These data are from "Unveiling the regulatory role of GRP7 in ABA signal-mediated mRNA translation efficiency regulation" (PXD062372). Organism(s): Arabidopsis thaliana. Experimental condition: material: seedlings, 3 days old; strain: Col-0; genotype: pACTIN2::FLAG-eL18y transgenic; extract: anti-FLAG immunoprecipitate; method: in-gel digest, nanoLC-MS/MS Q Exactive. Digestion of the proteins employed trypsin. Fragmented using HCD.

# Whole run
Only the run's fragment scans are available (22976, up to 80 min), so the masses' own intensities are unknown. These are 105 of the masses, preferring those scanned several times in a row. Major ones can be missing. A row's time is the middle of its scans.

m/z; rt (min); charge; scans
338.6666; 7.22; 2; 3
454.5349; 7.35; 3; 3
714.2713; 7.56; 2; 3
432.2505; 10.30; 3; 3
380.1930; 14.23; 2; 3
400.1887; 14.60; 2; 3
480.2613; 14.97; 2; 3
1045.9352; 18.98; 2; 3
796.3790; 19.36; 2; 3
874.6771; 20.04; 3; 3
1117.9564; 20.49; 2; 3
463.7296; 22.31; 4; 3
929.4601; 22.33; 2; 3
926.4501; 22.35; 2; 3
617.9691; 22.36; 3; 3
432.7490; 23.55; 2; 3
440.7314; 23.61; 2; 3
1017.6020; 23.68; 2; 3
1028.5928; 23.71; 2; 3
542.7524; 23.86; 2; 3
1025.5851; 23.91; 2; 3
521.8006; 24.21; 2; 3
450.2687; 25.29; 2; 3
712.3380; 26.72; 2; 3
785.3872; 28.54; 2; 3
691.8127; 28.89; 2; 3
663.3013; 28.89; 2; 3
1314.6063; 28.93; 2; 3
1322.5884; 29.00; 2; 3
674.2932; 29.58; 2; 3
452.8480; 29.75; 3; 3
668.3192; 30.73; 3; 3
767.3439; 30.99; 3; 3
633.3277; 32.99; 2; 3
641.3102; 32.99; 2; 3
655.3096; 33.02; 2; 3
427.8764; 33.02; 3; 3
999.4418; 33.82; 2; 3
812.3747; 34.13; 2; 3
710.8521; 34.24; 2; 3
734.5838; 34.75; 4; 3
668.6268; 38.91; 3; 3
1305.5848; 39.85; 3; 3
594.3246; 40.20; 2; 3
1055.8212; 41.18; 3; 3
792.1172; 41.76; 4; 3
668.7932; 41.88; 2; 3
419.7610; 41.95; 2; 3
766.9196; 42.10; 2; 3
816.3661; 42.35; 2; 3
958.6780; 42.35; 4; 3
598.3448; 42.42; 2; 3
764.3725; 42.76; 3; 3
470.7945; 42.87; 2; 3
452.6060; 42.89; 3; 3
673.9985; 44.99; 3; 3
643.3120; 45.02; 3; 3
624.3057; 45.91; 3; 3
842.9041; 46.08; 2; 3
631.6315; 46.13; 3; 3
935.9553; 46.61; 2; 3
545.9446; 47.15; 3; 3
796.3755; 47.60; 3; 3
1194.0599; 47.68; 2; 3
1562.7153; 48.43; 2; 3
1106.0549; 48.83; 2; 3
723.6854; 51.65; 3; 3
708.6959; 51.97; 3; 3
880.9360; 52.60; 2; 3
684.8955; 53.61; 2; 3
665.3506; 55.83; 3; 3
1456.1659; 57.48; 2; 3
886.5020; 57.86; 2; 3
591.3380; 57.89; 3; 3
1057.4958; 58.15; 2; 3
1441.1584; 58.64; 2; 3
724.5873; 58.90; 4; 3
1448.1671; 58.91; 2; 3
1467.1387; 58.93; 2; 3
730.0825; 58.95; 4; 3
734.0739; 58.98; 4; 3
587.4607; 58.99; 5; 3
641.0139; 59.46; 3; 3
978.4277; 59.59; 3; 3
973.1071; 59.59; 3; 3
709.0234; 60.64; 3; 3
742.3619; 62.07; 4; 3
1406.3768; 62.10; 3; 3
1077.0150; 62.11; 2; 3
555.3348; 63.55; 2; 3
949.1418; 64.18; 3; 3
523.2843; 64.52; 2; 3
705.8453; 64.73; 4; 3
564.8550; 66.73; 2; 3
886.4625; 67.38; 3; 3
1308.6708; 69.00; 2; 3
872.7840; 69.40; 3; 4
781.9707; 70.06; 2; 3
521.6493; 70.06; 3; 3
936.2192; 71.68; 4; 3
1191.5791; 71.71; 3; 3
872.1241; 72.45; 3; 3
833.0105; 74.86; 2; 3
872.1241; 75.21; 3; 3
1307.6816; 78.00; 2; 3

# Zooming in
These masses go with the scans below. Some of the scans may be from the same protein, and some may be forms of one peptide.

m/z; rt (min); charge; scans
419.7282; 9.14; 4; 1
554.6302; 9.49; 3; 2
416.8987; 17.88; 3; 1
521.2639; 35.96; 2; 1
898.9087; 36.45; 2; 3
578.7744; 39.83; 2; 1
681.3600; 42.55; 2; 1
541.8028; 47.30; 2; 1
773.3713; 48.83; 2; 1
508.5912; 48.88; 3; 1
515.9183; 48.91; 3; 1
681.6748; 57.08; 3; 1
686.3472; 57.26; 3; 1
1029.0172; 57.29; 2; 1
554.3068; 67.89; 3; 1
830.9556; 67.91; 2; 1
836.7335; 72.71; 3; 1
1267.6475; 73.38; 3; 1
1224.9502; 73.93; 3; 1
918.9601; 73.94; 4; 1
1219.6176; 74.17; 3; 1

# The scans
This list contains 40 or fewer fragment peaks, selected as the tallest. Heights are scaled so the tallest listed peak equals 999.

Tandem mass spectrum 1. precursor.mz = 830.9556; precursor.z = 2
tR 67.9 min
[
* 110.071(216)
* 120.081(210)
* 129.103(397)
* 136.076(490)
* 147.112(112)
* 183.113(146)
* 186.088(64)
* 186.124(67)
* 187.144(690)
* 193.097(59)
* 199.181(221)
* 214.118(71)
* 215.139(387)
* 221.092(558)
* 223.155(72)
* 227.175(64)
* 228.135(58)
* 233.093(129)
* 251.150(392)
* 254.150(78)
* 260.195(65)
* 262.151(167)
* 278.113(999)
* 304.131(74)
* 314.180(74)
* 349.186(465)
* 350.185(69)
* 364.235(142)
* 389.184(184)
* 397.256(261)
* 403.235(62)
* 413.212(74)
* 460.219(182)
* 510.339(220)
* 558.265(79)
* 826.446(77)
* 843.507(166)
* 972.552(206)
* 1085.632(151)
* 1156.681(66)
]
Identified fragments: 147.11: y1 | 260.20: y2 | 397.26: y3 | 510.34: y4 | 843.51: y7 | 972.55: y8 | 1085.63: y9 | 1156.68: y10 | 221.09: b2 | 278.11: b3 | 129.10: y1-H2O | 558.27: b7-H2O | 193.10: a2 | 214.12: internal GGV | 223.16: internal LH-CO | 228.14: internal VGA | 251.15: internal LH | 364.24: internal LHL | 110.07: Imm-H | 136.08: Imm-Y
Peptide matches: {"YGGVGAAIEYAVLHLK": "99%"}
Source protein: Beta carbonic anhydrase 1, chloroplastic (BCA1, P27140)

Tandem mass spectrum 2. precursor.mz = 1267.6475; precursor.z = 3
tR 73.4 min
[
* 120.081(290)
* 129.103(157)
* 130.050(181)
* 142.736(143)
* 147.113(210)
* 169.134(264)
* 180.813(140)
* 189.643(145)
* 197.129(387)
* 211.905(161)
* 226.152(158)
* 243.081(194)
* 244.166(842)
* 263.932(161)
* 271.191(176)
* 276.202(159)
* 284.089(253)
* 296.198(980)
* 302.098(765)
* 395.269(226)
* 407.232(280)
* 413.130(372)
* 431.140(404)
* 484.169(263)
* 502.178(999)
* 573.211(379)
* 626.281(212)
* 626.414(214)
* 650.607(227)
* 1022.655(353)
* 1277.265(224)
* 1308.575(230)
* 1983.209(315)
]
Identified fragments: 147.11: y1 | 130.05: b1 | 302.10: b3 | 431.14: b4 | 502.18: b5 | 573.21: b6 | 129.10: y1-H2O | 284.09: b3-H2O | 413.13: b4-H2O | 484.17: b5-H2O | 296.20: internal PVV
Peptide matches: {"(+42.01)-SGDEAAPVVVPPPVAEPAAIPEDMDLM(+15.99)TALELTLRK": "25%", "(+42.01)-SGDEAAPVVVPPPVAEPAAIPEDM(+15.99)DLMTALELTLRK": "10%"}
Positional isomers that this scan does not fully resolve.
Source protein: Small ribosomal subunit protein eS12z (RPS12A, Q9S9P1), if the peptide is right

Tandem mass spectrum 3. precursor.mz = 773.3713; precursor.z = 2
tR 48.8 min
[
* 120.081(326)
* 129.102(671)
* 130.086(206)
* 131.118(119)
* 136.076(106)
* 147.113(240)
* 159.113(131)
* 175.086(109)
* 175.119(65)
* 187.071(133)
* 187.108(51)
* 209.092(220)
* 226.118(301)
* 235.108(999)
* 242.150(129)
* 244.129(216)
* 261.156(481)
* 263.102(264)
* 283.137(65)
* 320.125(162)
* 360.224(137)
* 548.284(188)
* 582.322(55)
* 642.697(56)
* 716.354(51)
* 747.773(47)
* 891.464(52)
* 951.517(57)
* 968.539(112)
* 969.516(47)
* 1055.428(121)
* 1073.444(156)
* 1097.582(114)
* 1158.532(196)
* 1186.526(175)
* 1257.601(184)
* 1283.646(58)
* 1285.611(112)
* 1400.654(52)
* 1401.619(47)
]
Identified fragments: -
Peptide matches: unknown

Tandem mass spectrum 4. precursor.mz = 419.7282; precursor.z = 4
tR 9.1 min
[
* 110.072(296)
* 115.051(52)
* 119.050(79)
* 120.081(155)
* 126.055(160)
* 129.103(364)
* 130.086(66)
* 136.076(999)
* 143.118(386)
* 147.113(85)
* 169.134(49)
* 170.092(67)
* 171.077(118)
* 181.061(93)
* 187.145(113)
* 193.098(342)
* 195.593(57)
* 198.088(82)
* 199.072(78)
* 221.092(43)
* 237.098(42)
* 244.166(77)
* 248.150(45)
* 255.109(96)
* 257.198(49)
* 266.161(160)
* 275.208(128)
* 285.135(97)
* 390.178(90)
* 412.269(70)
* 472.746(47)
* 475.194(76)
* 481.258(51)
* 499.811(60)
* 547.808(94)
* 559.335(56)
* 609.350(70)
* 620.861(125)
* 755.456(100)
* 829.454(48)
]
Identified fragments: 147.11: y1 | 275.21: y2 | 412.27: y3 | 559.34: y4 | 755.46: y6 | 499.81: y8²⁺ | 620.86: y11²⁺ | 129.10: y1-H2O | 130.09: y1-NH3 | 257.20: y2-H2O | 198.09: b2-H2O | 199.07: b2-NH3 | 255.11: b3-H2O | 475.19: b5-H2O | 115.05: internal GG | 193.10: internal GY-CO | 221.09: internal GY | 244.17: internal TK(+14.02) | 266.16: internal HK | 285.14: internal FH | 481.26: internal PVFH | 609.35: internal PVFHK | 110.07: Imm-H | 120.08: Imm-F | 136.08: Imm-Y
Peptide matches: {"QSGYGGQTK(+14.02)PVFHKK": "85%"}
Source protein: Large ribosomal subunit protein eL42z/eL42y (RPL36AA, O23290)

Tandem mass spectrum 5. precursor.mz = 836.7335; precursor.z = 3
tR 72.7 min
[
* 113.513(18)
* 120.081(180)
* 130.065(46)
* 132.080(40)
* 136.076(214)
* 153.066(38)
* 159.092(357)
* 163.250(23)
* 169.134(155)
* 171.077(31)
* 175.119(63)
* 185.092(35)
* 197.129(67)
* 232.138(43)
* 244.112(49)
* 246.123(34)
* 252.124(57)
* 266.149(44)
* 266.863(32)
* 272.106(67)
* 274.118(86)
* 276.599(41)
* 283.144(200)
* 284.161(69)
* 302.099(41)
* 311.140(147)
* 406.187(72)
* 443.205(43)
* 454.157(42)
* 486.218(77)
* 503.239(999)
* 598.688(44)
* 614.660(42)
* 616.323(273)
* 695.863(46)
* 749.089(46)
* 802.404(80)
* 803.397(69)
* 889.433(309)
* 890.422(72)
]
Identified fragments: 175.12: y1 | 232.14: y2 | 406.19: y3 | 503.24: y4 | 252.12: y4²⁺ | 616.32: y5 | 802.40: y6 | 889.43: y7 | 311.14: b2 | 486.22: y4-NH3 | 283.14: a2 | 169.13: internal PV-CO | 185.09: internal SP | 197.13: internal PV | 244.11: internal PC(+71.04)-CO | 246.12: internal SW-CO | 266.15: internal SPV-H2O | 272.11: internal PC(+71.04) | 274.12: internal SW | 284.16: internal SPV | 302.10: internal DEG | 120.08: Imm-F | 136.08: Imm-Y | 159.09: Imm-W
Peptide matches: {"YFSPVYLFDEGSTISWIPC(+71.04)GR": "40%"}
Source protein: Phosphoribulokinase, chloroplastic (At1g32060, P25697), if the peptide is right

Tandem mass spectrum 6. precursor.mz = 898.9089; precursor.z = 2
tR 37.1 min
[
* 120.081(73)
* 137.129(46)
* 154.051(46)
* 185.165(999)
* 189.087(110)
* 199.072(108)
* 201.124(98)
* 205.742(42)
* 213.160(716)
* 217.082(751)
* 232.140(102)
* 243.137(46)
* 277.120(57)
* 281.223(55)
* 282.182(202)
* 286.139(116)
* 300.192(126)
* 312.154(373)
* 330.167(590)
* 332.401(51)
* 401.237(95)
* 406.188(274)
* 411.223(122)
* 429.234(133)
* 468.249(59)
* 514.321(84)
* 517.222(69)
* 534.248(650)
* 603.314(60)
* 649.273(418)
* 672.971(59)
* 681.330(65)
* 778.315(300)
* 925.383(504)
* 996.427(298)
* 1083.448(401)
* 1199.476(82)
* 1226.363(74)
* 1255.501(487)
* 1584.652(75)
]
Identified fragments: 232.14: y2 | 406.19: y3 | 534.25: y4 | 649.27: y5 | 778.32: y6 | 925.38: y7 | 996.43: y8 | 1083.45: y9 | 1255.50: y11 | 1584.65: y14 | 213.16: b2 | 300.19: b3 | 429.23: b4 | 517.22: y4-NH3 | 282.18: b3-H2O | 411.22: b4-H2O | 185.17: a2 | 401.24: a4 | 189.09: internal SE-CO | 199.07: internal SE-H2O | 201.12: internal IS | 217.08: internal SE | 277.12: internal FE | 286.14: internal LGD | 312.15: internal ISE-H2O | 330.17: internal ISE | 120.08: Imm-F
Peptide matches: {"VISELGDSAFEDQC(+71.04)GR": "90%"}
Source protein: Beta carbonic anhydrase 1, chloroplastic (BCA1, P27140)

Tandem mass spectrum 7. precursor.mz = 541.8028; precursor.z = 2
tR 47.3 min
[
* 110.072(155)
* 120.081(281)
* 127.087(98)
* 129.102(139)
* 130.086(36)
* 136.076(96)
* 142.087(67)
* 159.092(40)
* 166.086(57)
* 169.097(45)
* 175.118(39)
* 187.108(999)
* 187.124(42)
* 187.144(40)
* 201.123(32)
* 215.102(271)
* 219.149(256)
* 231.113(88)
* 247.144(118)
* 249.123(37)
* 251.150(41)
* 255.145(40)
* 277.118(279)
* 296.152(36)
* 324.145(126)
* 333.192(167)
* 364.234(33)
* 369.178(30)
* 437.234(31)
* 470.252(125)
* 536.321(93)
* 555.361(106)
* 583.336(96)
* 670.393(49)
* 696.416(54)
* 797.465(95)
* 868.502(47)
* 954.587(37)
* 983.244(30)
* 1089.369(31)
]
Identified fragments: 333.19: y2 | 470.25: y3 | 583.34: y4 | 696.42: y5 | 797.47: y6 | 868.50: y7 | 215.10: b2 | 129.10: y1-H2O | 130.09: y1-NH3 | 369.18: b4-H2O | 187.11: a2 | 251.15: internal LH | 296.15: internal HW-CO | 324.15: internal HW | 364.23: internal ILH | 110.07: Imm-H | 159.09: Imm-W
Peptide matches: {"DVATILHWK": "99%"}
Source protein: Beta carbonic anhydrase 1, chloroplastic (BCA1, P27140)

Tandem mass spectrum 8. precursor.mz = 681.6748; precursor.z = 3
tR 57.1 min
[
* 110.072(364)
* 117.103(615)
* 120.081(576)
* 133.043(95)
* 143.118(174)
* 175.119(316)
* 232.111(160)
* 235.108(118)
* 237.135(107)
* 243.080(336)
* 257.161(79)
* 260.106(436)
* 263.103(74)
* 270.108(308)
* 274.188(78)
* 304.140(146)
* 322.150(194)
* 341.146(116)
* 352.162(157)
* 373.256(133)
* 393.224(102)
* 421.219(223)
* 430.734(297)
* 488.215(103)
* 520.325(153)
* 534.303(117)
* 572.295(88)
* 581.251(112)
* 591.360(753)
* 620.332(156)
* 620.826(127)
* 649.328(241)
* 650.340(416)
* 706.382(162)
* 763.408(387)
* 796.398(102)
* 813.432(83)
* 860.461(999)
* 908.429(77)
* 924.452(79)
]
Identified fragments: 175.12: y1 | 274.19: y2 | 373.26: y3 | 520.33: y4 | 591.36: y5 | 706.38: y6 | 763.41: y7 | 860.46: y8 | 430.73: y8²⁺ | 260.11: b2 | 581.25: b5 | 908.43: b8 | 257.16: y2-NH3 | 232.11: a2 | 235.11: internal DF-CO | 237.14: internal HV | 263.10: internal DF | 270.11: internal PGD | 304.14: internal PSH-H2O | 322.15: internal PSH | 341.15: internal PGDA | 421.22: internal PSHV | 488.22: internal DFQP | 534.30: internal PSHVL | 649.33: internal PSHVLD | 110.07: Imm-H | 120.08: Imm-F | 133.04: Imm-C(cam)
Peptide matches: {"VC(+57.02)PSHVLDFQPGDAFVVR": "99%"}
Source protein: Beta carbonic anhydrase 1, chloroplastic (BCA1, P27140)

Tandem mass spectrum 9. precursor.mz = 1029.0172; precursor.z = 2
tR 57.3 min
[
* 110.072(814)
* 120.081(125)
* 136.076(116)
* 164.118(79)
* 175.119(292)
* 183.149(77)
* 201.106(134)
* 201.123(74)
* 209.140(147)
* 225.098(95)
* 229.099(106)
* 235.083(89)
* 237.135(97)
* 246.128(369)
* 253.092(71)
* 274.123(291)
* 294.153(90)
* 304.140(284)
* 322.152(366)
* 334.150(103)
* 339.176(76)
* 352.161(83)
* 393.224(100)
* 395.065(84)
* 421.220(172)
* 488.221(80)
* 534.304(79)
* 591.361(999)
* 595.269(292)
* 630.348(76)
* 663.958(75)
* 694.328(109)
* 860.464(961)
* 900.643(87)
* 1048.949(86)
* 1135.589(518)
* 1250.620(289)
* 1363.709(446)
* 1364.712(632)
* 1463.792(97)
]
Identified fragments: 175.12: y1 | 591.36: y5 | 860.46: y8 | 1135.59: y10 | 1250.62: y11 | 1363.71: y12 | 274.12: b2 | 595.27: b5 | 694.33: b6 | 246.13: a2 | 209.14: internal HV-CO | 225.10: internal SH | 237.14: internal HV | 304.14: internal PSH-H2O | 322.15: internal PSH | 421.22: internal PSHV | 534.30: internal PSHVL | 110.07: Imm-H | 120.08: Imm-F | 1364.71: y12+i
Peptide matches: {"VC(+71.04)PSHVLDFQPGDAFVVR": "40%"}
Source protein: Beta carbonic anhydrase 1, chloroplastic (BCA1, P27140), if the peptide is right

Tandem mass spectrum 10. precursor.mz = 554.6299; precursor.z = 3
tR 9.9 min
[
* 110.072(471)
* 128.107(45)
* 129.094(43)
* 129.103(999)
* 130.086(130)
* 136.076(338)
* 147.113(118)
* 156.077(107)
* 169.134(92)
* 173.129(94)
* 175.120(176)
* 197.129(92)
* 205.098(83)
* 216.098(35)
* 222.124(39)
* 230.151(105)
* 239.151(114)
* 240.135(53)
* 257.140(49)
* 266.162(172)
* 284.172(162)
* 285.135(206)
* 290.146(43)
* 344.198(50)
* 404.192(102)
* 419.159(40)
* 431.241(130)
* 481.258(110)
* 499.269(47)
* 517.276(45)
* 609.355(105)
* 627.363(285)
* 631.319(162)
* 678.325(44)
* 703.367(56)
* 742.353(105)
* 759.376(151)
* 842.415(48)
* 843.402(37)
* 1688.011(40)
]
Identified fragments: 147.11: y1 | 284.17: y2 | 431.24: y3 | 627.36: y5 | 703.37: y13²⁺ | 678.33: b7 | 129.10: y1-H2O | 130.09: y1-NH3 | 266.16: y2-H2O | 239.15: b2-H2O | 240.14: b2-NH3 | 344.20: internal PVF | 481.26: internal PVFH | 110.07: Imm-H | 136.08: Imm-Y
Peptide matches: {"KQSGYGGQTKPVFHK": "99%"}
Source protein: Large ribosomal subunit protein eL42z/eL42y (RPL36AA, O23290)
Probable co-eluting peptide: VTM(+15.99)QNLNDR, 2+, precursor 553.77. Ions: 175.12: y1 | 290.15: y2 | 404.19: y3 | 517.28: y4 | 631.32: y5 | 759.38: y6

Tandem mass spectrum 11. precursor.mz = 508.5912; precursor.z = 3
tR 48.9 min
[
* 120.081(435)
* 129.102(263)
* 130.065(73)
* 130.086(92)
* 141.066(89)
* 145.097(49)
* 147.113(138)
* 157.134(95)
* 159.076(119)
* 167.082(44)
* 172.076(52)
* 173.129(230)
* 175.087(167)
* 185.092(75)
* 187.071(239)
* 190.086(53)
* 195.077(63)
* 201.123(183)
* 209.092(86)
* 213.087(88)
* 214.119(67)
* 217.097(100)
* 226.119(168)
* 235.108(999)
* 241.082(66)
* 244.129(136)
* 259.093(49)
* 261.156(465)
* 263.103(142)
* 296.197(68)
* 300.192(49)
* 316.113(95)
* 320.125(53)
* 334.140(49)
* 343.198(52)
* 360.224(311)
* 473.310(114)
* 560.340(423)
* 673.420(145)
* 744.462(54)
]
Identified fragments: 147.11: y1 | 261.16: y2 | 360.22: y3 | 473.31: y4 | 560.34: y5 | 673.42: y6 | 744.46: y7 | 263.10: b2 | 320.13: b3 | 129.10: y1-H2O | 130.09: y1-NH3 | 244.13: y2-NH3 | 343.20: y3-NH3 | 235.11: a2 | 159.08: internal GE-CO | 173.13: internal LS-CO | 187.07: internal GE | 201.12: internal LS | 214.12: internal VN | 241.08: internal EE-H2O | 259.09: internal EE | 300.19: internal SIV | 316.11: internal GEE | 334.14: internal FGE | 120.08: Imm-F
Peptide matches: {"DFGEETTALSIVNK": "99%"}
Source protein: Small ribosomal subunit protein eS12z (RPS12A, Q9S9P1)

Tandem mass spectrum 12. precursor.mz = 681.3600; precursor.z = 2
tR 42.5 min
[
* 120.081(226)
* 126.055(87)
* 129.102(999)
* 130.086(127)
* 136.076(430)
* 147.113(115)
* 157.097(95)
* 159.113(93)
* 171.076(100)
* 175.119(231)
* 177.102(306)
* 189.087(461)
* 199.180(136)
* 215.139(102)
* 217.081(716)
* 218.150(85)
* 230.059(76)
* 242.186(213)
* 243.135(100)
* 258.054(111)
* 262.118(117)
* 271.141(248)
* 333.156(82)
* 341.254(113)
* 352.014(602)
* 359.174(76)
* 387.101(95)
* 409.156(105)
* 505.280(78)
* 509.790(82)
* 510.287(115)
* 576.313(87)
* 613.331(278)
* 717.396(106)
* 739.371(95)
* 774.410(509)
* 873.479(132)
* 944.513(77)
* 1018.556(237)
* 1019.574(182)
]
Identified fragments: 175.12: y1 | 717.40: y7 | 774.41: y8 | 873.48: y9 | 944.51: y10 | 157.10: b2 | 271.14: b3 | 129.10: a2 | 333.16: internal NFA | 120.08: Imm-F
Peptide matches: {"GVNFAVGGATALER": "99%"}
Source protein: GDSL esterase/lipase At1g28570 (At1g28570, Q9FXJ1) (or a close relative)

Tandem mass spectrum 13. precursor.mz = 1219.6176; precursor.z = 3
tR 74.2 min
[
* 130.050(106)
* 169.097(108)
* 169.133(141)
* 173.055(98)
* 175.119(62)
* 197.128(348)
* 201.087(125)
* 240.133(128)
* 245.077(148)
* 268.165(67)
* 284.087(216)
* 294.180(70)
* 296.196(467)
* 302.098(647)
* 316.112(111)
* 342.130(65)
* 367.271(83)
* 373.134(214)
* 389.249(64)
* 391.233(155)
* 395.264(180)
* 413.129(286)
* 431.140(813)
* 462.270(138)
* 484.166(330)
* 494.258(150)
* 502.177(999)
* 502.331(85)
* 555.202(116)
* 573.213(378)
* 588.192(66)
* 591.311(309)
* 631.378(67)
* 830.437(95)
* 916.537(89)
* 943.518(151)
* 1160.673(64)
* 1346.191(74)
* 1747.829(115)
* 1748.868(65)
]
Identified fragments: 175.12: y1 | 389.25: y3 | 502.33: y4 | 631.38: y5 | 916.54: y8 | 1160.67: y10 | 130.05: b1 | 302.10: b3 | 431.14: b4 | 502.18: b5 | 573.21: b6 | 284.09: b3-H2O | 413.13: b4-H2O | 484.17: b5-H2O | 555.20: b6-H2O | 169.10: internal AP | 169.13: internal PV-CO | 173.06: internal GD | 197.13: internal PV | 201.09: internal EA | 240.13: internal AAP | 245.08: internal DE | 268.17: internal APV | 294.18: internal VPP | 296.20: internal PVV | 316.11: internal DEA | 342.13: internal PED | 373.13: internal GDEA | 391.23: internal VPPP | 395.26: internal PVVV | 462.27: internal PPPVA | 494.26: internal PPVAE | 588.19: internal PEDMD | 591.31: internal PPPVAE
Peptide matches: {"(+42.01)-SGDEAAPVVVPPPVAEPAAIPEDMDLMTALELTLR": "90%"}
Source protein: Small ribosomal subunit protein eS12z (RPS12A, Q9S9P1)

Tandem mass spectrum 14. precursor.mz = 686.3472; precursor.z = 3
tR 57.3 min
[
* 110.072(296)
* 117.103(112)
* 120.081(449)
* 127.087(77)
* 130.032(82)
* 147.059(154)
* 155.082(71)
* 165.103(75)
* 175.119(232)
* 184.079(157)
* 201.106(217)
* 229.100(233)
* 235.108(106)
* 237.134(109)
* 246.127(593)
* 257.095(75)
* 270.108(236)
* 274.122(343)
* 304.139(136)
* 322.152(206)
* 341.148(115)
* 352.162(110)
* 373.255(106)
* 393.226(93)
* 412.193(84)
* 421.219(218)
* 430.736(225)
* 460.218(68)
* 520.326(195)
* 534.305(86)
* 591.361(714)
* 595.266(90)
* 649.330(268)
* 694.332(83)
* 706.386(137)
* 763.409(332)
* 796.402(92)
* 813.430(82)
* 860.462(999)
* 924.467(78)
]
Compared with scan 8, the neutral mass is about 14.02 Da heavier. The peaks in common include scan 8's y1, y3, y4, y5, y6, y7, y8 and y8²⁺. Shifted by that mass: scan 8's b2 to 274.12, b5 to 595.27.
Identified fragments: 175.12: y1 | 373.26: y3 | 520.33: y4 | 591.36: y5 | 706.39: y6 | 763.41: y7 | 860.46: y8 | 430.74: y8²⁺ | 274.12: b2 | 595.27: b5 | 694.33: b6 | 246.13: a2 | 127.09: internal PG-CO | 155.08: internal PG | 237.13: internal HV | 270.11: internal PGD | 304.14: internal PSH-H2O | 322.15: internal PSH | 341.15: internal PGDA | 421.22: internal PSHV | 534.31: internal PSHVL | 649.33: internal PSHVLD | 110.07: Imm-H | 120.08: Imm-F
Peptide matches: {"VC(+71.04)PSHVLDFQPGDAFVVR": "75%"}
Source protein: Beta carbonic anhydrase 1, chloroplastic (BCA1, P27140), if the peptide is right

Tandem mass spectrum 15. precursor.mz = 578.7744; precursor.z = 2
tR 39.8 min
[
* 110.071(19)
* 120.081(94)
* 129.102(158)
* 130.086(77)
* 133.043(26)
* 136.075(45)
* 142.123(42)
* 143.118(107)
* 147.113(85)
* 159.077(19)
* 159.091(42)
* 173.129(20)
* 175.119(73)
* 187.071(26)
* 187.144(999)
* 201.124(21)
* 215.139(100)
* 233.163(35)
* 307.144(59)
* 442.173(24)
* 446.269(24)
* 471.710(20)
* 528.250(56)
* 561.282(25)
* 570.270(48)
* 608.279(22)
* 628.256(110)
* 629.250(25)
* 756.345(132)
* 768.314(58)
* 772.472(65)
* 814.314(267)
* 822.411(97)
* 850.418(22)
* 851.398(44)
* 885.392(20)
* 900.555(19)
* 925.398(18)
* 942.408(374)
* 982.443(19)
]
Identified fragments: 147.11: y1 | 307.14: y2 | 885.39: y7 | 942.41: y8 | 471.71: y8²⁺ | 528.25: y9²⁺ | 215.14: b2 | 850.42: b8 | 129.10: y1-H2O | 130.09: y1-NH3 | 925.40: y8-NH3 | 187.14: a2 | 822.41: a8 | 570.27: parent-NH3²⁺ | 133.04: Imm-C(cam) | 159.09: Imm-W
Peptide matches: {"TLGEWAGLC(+57.02)K with a sodium ion in place of a proton (+21.982 Da) (unlocalised)": "90%"}
Source protein: Small ribosomal subunit protein eS12z (RPS12A, Q9S9P1) (or a close relative)

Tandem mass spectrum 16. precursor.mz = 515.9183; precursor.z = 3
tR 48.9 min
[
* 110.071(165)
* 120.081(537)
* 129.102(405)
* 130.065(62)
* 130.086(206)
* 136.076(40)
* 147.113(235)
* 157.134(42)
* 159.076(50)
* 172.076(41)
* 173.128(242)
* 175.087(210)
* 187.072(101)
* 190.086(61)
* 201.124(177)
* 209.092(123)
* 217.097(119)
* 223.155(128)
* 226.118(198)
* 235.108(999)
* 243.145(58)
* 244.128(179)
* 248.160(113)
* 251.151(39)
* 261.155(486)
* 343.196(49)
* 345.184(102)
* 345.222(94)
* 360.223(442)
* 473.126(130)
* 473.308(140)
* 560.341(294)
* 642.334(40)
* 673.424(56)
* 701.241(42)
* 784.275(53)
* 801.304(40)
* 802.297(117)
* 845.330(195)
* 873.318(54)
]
Against scan 11, this peptide measures about 21.98 Da heavier. The peaks in common include that scan's y1, y2, y3, y4, y5 and y6.
Identified fragments: 147.11: y1 | 261.16: y2 | 360.22: y3 | 473.31: y4 | 560.34: y5 | 673.42: y6 | 701.24: b6 | 873.32: b8 | 129.10: y1-H2O | 130.09: y1-NH3 | 243.15: y2-H2O | 244.13: y2-NH3 | 343.20: y3-NH3 | 784.28: b7-H2O | 235.11: a2 | 845.33: a8 | 173.13: internal LS-CO | 201.12: internal LS | 120.08: Imm-F
Peptide matches: {"DFGEETTALSIVNK + a sodium ion in place of a proton (+21.982 Da) (site open)": "90%"}
Source protein: Small ribosomal subunit protein eS12z (RPS12A, Q9S9P1)

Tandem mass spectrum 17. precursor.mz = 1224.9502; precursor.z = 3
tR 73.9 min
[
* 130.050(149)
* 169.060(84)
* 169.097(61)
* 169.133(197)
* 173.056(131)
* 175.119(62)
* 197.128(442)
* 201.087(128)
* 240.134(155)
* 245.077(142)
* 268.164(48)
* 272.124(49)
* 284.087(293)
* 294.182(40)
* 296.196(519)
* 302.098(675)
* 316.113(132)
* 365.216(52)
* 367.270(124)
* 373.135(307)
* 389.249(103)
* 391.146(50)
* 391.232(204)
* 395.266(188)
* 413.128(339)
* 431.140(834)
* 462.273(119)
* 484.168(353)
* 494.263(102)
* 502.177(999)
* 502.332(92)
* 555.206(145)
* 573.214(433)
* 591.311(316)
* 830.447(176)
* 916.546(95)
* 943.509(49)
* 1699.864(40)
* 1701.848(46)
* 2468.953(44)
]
Against scan 13, the neutral mass is about 16.00 Da heavier. The peaks in common include scan 13's b3, b4, b5, b6, y1, y3, y4 and y8.
Identified fragments: 175.12: y1 | 389.25: y3 | 502.33: y4 | 916.55: y8 | 130.05: b1 | 302.10: b3 | 431.14: b4 | 502.18: b5 | 573.21: b6 | 1699.86: y15-CH4SO | 169.06: b2-H2O | 284.09: b3-H2O | 413.13: b4-H2O | 484.17: b5-H2O | 555.21: b6-H2O | 169.10: internal AP | 169.13: internal PV-CO | 173.06: internal GD | 197.13: internal PV | 201.09: internal EA | 240.13: internal AAP | 245.08: internal DE | 268.16: internal APV | 272.12: internal EAA | 294.18: internal VPP | 296.20: internal PVV | 316.11: internal DEA | 365.22: internal PPVA | 373.14: internal GDEA | 391.23: internal VPPP | 395.27: internal PVVV | 462.27: internal PPPVA | 494.26: internal PPVAE | 591.31: internal PPPVAE
Peptide matches: {"(+42.01)-SGDEAAPVVVPPPVAEPAAIPEDMDLM(+15.99)TALELTLR": "55%", "(+42.01)-SGDEAAPVVVPPPVAEPAAIPEDM(+15.99)DLMTALELTLR": "35%"}
Positional isomers that this scan does not fully resolve.
Source protein: Small ribosomal subunit protein eS12z (RPS12A, Q9S9P1)

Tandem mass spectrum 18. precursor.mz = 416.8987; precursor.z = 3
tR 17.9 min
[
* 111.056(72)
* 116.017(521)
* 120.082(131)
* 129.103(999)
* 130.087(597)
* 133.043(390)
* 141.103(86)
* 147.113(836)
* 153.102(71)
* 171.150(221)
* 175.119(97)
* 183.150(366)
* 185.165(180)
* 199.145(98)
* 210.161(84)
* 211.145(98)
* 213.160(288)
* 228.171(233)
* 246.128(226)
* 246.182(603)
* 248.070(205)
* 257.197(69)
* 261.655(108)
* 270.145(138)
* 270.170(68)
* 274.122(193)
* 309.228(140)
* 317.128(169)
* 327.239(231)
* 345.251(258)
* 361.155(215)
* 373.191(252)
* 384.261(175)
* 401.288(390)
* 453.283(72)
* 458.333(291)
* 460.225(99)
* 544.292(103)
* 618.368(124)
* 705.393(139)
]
Identified fragments: 147.11: y1 | 246.18: y2 | 345.25: y3 | 458.33: y4 | 618.37: y5 | 705.39: y6 | 228.17: b2 | 327.24: b3 | 384.26: b4 | 544.29: b5 | 129.10: y1-H2O | 130.09: y1-NH3 | 210.16: b2-H2O | 211.15: b2-NH3 | 309.23: b3-H2O | 171.15: internal VV-CO | 185.17: internal LV-CO | 199.15: internal VV | 213.16: internal LV | 246.13: internal C(+57.02)L-CO | 248.07: internal C(+57.02)S | 274.12: internal C(+57.02)L | 317.13: internal VGC(+57.02) | 361.16: internal SC(+57.02)L | 373.19: internal C(+57.02)LV | 460.23: internal SC(+57.02)LV | 133.04: Imm-C(cam)
Peptide matches: {"KVVGC(+57.02)SC(+57.02)LVVK": "99%"}
Source protein: Small ribosomal subunit protein eS12z (RPS12A, Q9S9P1)

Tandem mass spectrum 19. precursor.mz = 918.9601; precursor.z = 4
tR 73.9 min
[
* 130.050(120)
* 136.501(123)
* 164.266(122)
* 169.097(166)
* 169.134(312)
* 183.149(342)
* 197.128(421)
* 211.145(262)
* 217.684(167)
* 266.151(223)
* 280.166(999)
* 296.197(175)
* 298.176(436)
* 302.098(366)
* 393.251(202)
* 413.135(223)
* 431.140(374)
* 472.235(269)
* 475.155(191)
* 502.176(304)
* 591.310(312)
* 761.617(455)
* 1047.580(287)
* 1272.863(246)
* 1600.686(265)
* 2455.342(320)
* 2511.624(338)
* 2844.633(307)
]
Identified fragments: 1047.58: y9 | 130.05: b1 | 302.10: b3 | 431.14: b4 | 502.18: b5 | 413.14: b4-H2O | 296.20: internal PVV | 393.25: internal VVPP | 591.31: internal PPPVAE
Peptide matches: {"(+42.01)-SGDEAAPVVVPPPVAEPAAIPEDM(+15.99)DLMTALELTLR": "35%"}
Source protein: Small ribosomal subunit protein eS12z (RPS12A, Q9S9P1), if the peptide is right

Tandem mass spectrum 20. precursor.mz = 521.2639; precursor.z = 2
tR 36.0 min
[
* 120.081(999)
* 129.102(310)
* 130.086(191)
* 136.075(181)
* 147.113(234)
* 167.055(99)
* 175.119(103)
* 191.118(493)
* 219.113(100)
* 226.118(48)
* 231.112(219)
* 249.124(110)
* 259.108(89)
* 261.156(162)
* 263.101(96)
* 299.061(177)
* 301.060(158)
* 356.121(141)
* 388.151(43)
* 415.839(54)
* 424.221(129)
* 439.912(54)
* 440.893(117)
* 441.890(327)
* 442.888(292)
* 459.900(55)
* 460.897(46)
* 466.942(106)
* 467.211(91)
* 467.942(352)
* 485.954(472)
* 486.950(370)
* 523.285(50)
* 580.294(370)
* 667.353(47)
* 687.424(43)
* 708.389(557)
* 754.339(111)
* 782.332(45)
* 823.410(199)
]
Identified fragments: 147.11: y1 | 708.39: y6 | 823.41: y7 | 219.11: b2 | 782.33: b7 | 129.10: y1-H2O | 130.09: y1-NH3 | 191.12: a2 | 754.34: a7 | 120.08: Imm-F
Peptide matches: {"AFDPVETIK plus a sodium ion in place of a proton (+21.982 Da), site not determined": "90%"}
Source protein: Beta carbonic anhydrase 1, chloroplastic (BCA1, P27140)

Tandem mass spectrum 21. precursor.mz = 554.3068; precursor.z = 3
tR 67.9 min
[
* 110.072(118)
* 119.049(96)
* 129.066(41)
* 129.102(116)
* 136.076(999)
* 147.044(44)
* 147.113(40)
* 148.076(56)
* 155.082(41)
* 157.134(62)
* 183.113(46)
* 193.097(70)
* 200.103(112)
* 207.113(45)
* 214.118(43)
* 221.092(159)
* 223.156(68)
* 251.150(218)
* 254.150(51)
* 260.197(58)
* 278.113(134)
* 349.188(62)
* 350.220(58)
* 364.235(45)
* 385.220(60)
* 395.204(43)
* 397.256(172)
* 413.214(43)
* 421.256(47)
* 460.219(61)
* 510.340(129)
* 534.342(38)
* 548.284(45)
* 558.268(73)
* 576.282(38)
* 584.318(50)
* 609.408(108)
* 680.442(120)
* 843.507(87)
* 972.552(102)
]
Same neutral mass as scan 1, in a different charge state and at about the same time. Shared peaks include that scan's b2, b3, y1, y2, y3, y4, y7 and y8.
Identified fragments: 147.11: y1 | 260.20: y2 | 397.26: y3 | 510.34: y4 | 609.41: y5 | 680.44: y6 | 843.51: y7 | 972.55: y8 | 221.09: b2 | 278.11: b3 | 576.28: b7 | 129.10: y1-H2O | 558.27: b7-H2O | 193.10: a2 | 548.28: a7 | 129.07: internal GA | 200.10: internal GAA | 214.12: internal GGV | 223.16: internal LH-CO | 251.15: internal LH | 350.22: internal VLH | 364.24: internal LHL | 421.26: internal AVLH | 110.07: Imm-H | 136.08: Imm-Y
Peptide matches: {"YGGVGAAIEYAVLHLK": "99%"}
Source protein: Beta carbonic anhydrase 1, chloroplastic (BCA1, P27140)

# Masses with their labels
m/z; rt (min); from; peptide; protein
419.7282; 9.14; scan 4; QSGYGGQTK(+14.02)PVFHKK; RPL36AA
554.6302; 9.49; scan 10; KQSGYGGQTKPVFHK; RPL36AA
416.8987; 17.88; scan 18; KVVGC(+57.02)SC(+57.02)LVVK; RPS12A
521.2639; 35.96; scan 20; AFDPVETIK with a sodium ion in place of a proton (+21.982 Da); the site is not settled; BCA1
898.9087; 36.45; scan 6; VISELGDSAFEDQC(+71.04)GR; BCA1
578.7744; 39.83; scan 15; TLGEWAGLC(+57.02)K plus a sodium ion in place of a proton (+21.982 Da), site not determined; RPS12A (or a close relative)
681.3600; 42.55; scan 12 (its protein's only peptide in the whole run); GVNFAVGGATALER; At1g28570 (or a close relative) (rests on one peptide)
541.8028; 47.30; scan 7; DVATILHWK; BCA1
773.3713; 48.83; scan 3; unknown; -
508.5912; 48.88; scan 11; DFGEETTALSIVNK; RPS12A
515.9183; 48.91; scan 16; DFGEETTALSIVNK with a sodium ion in place of a proton (+21.982 Da) (unlocalised); RPS12A
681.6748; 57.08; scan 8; VC(+57.02)PSHVLDFQPGDAFVVR; BCA1
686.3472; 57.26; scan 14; VC(+71.04)PSHVLDFQPGDAFVVR (uncertain); BCA1, if the peptide is right
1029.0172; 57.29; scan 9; VC(+71.04)PSHVLDFQPGDAFVVR (only a guess); BCA1, if the peptide is right
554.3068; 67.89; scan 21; YGGVGAAIEYAVLHLK; BCA1
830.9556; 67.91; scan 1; YGGVGAAIEYAVLHLK; BCA1
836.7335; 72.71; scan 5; YFSPVYLFDEGSTISWIPC(+71.04)GR (only a guess); At1g32060, if the peptide is right
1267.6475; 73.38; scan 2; (+42.01)-SGDEAAPVVVPPPVAEPAAIPEDMDLM(+15.99)TALELTLRK (only a guess); RPS12A, if the peptide is right
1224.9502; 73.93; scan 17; (+42.01)-SGDEAAPVVVPPPVAEPAAIPEDMDLM(+15.99)TALELTLR (site uncertain); RPS12A
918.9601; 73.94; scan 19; (+42.01)-SGDEAAPVVVPPPVAEPAAIPEDM(+15.99)DLMTALELTLR (only a guess); RPS12A, if the peptide is right
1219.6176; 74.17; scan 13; (+42.01)-SGDEAAPVVVPPPVAEPAAIPEDMDLMTALELTLR; RPS12A

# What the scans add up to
- Scans 1, 6, 7, 8, 20 and 21: 5 peptides of Beta carbonic anhydrase 1, chloroplastic (BCA1, P27140). These scans cover residues 125-133, 172-189, 203-218, 264-279 and 338-346 of its 347 residues. Scans 9 and 14 may belong here too.
- Scans 4 and 10: 2 peptides of Large ribosomal subunit protein eL42z/eL42y (RPL36AA, O23290). These scans cover residues 46-61 of its 105 residues.
- Scans 11, 13, 15, 16, 17 and 18: 4 peptides of Small ribosomal subunit protein eS12z (RPS12A, Q9S9P1). These scans cover residues 2-36, 97-106 and 115-139 of its 144 residues. 1 of the peptides could also come from a close relative. Scans 2 and 19 may belong here too.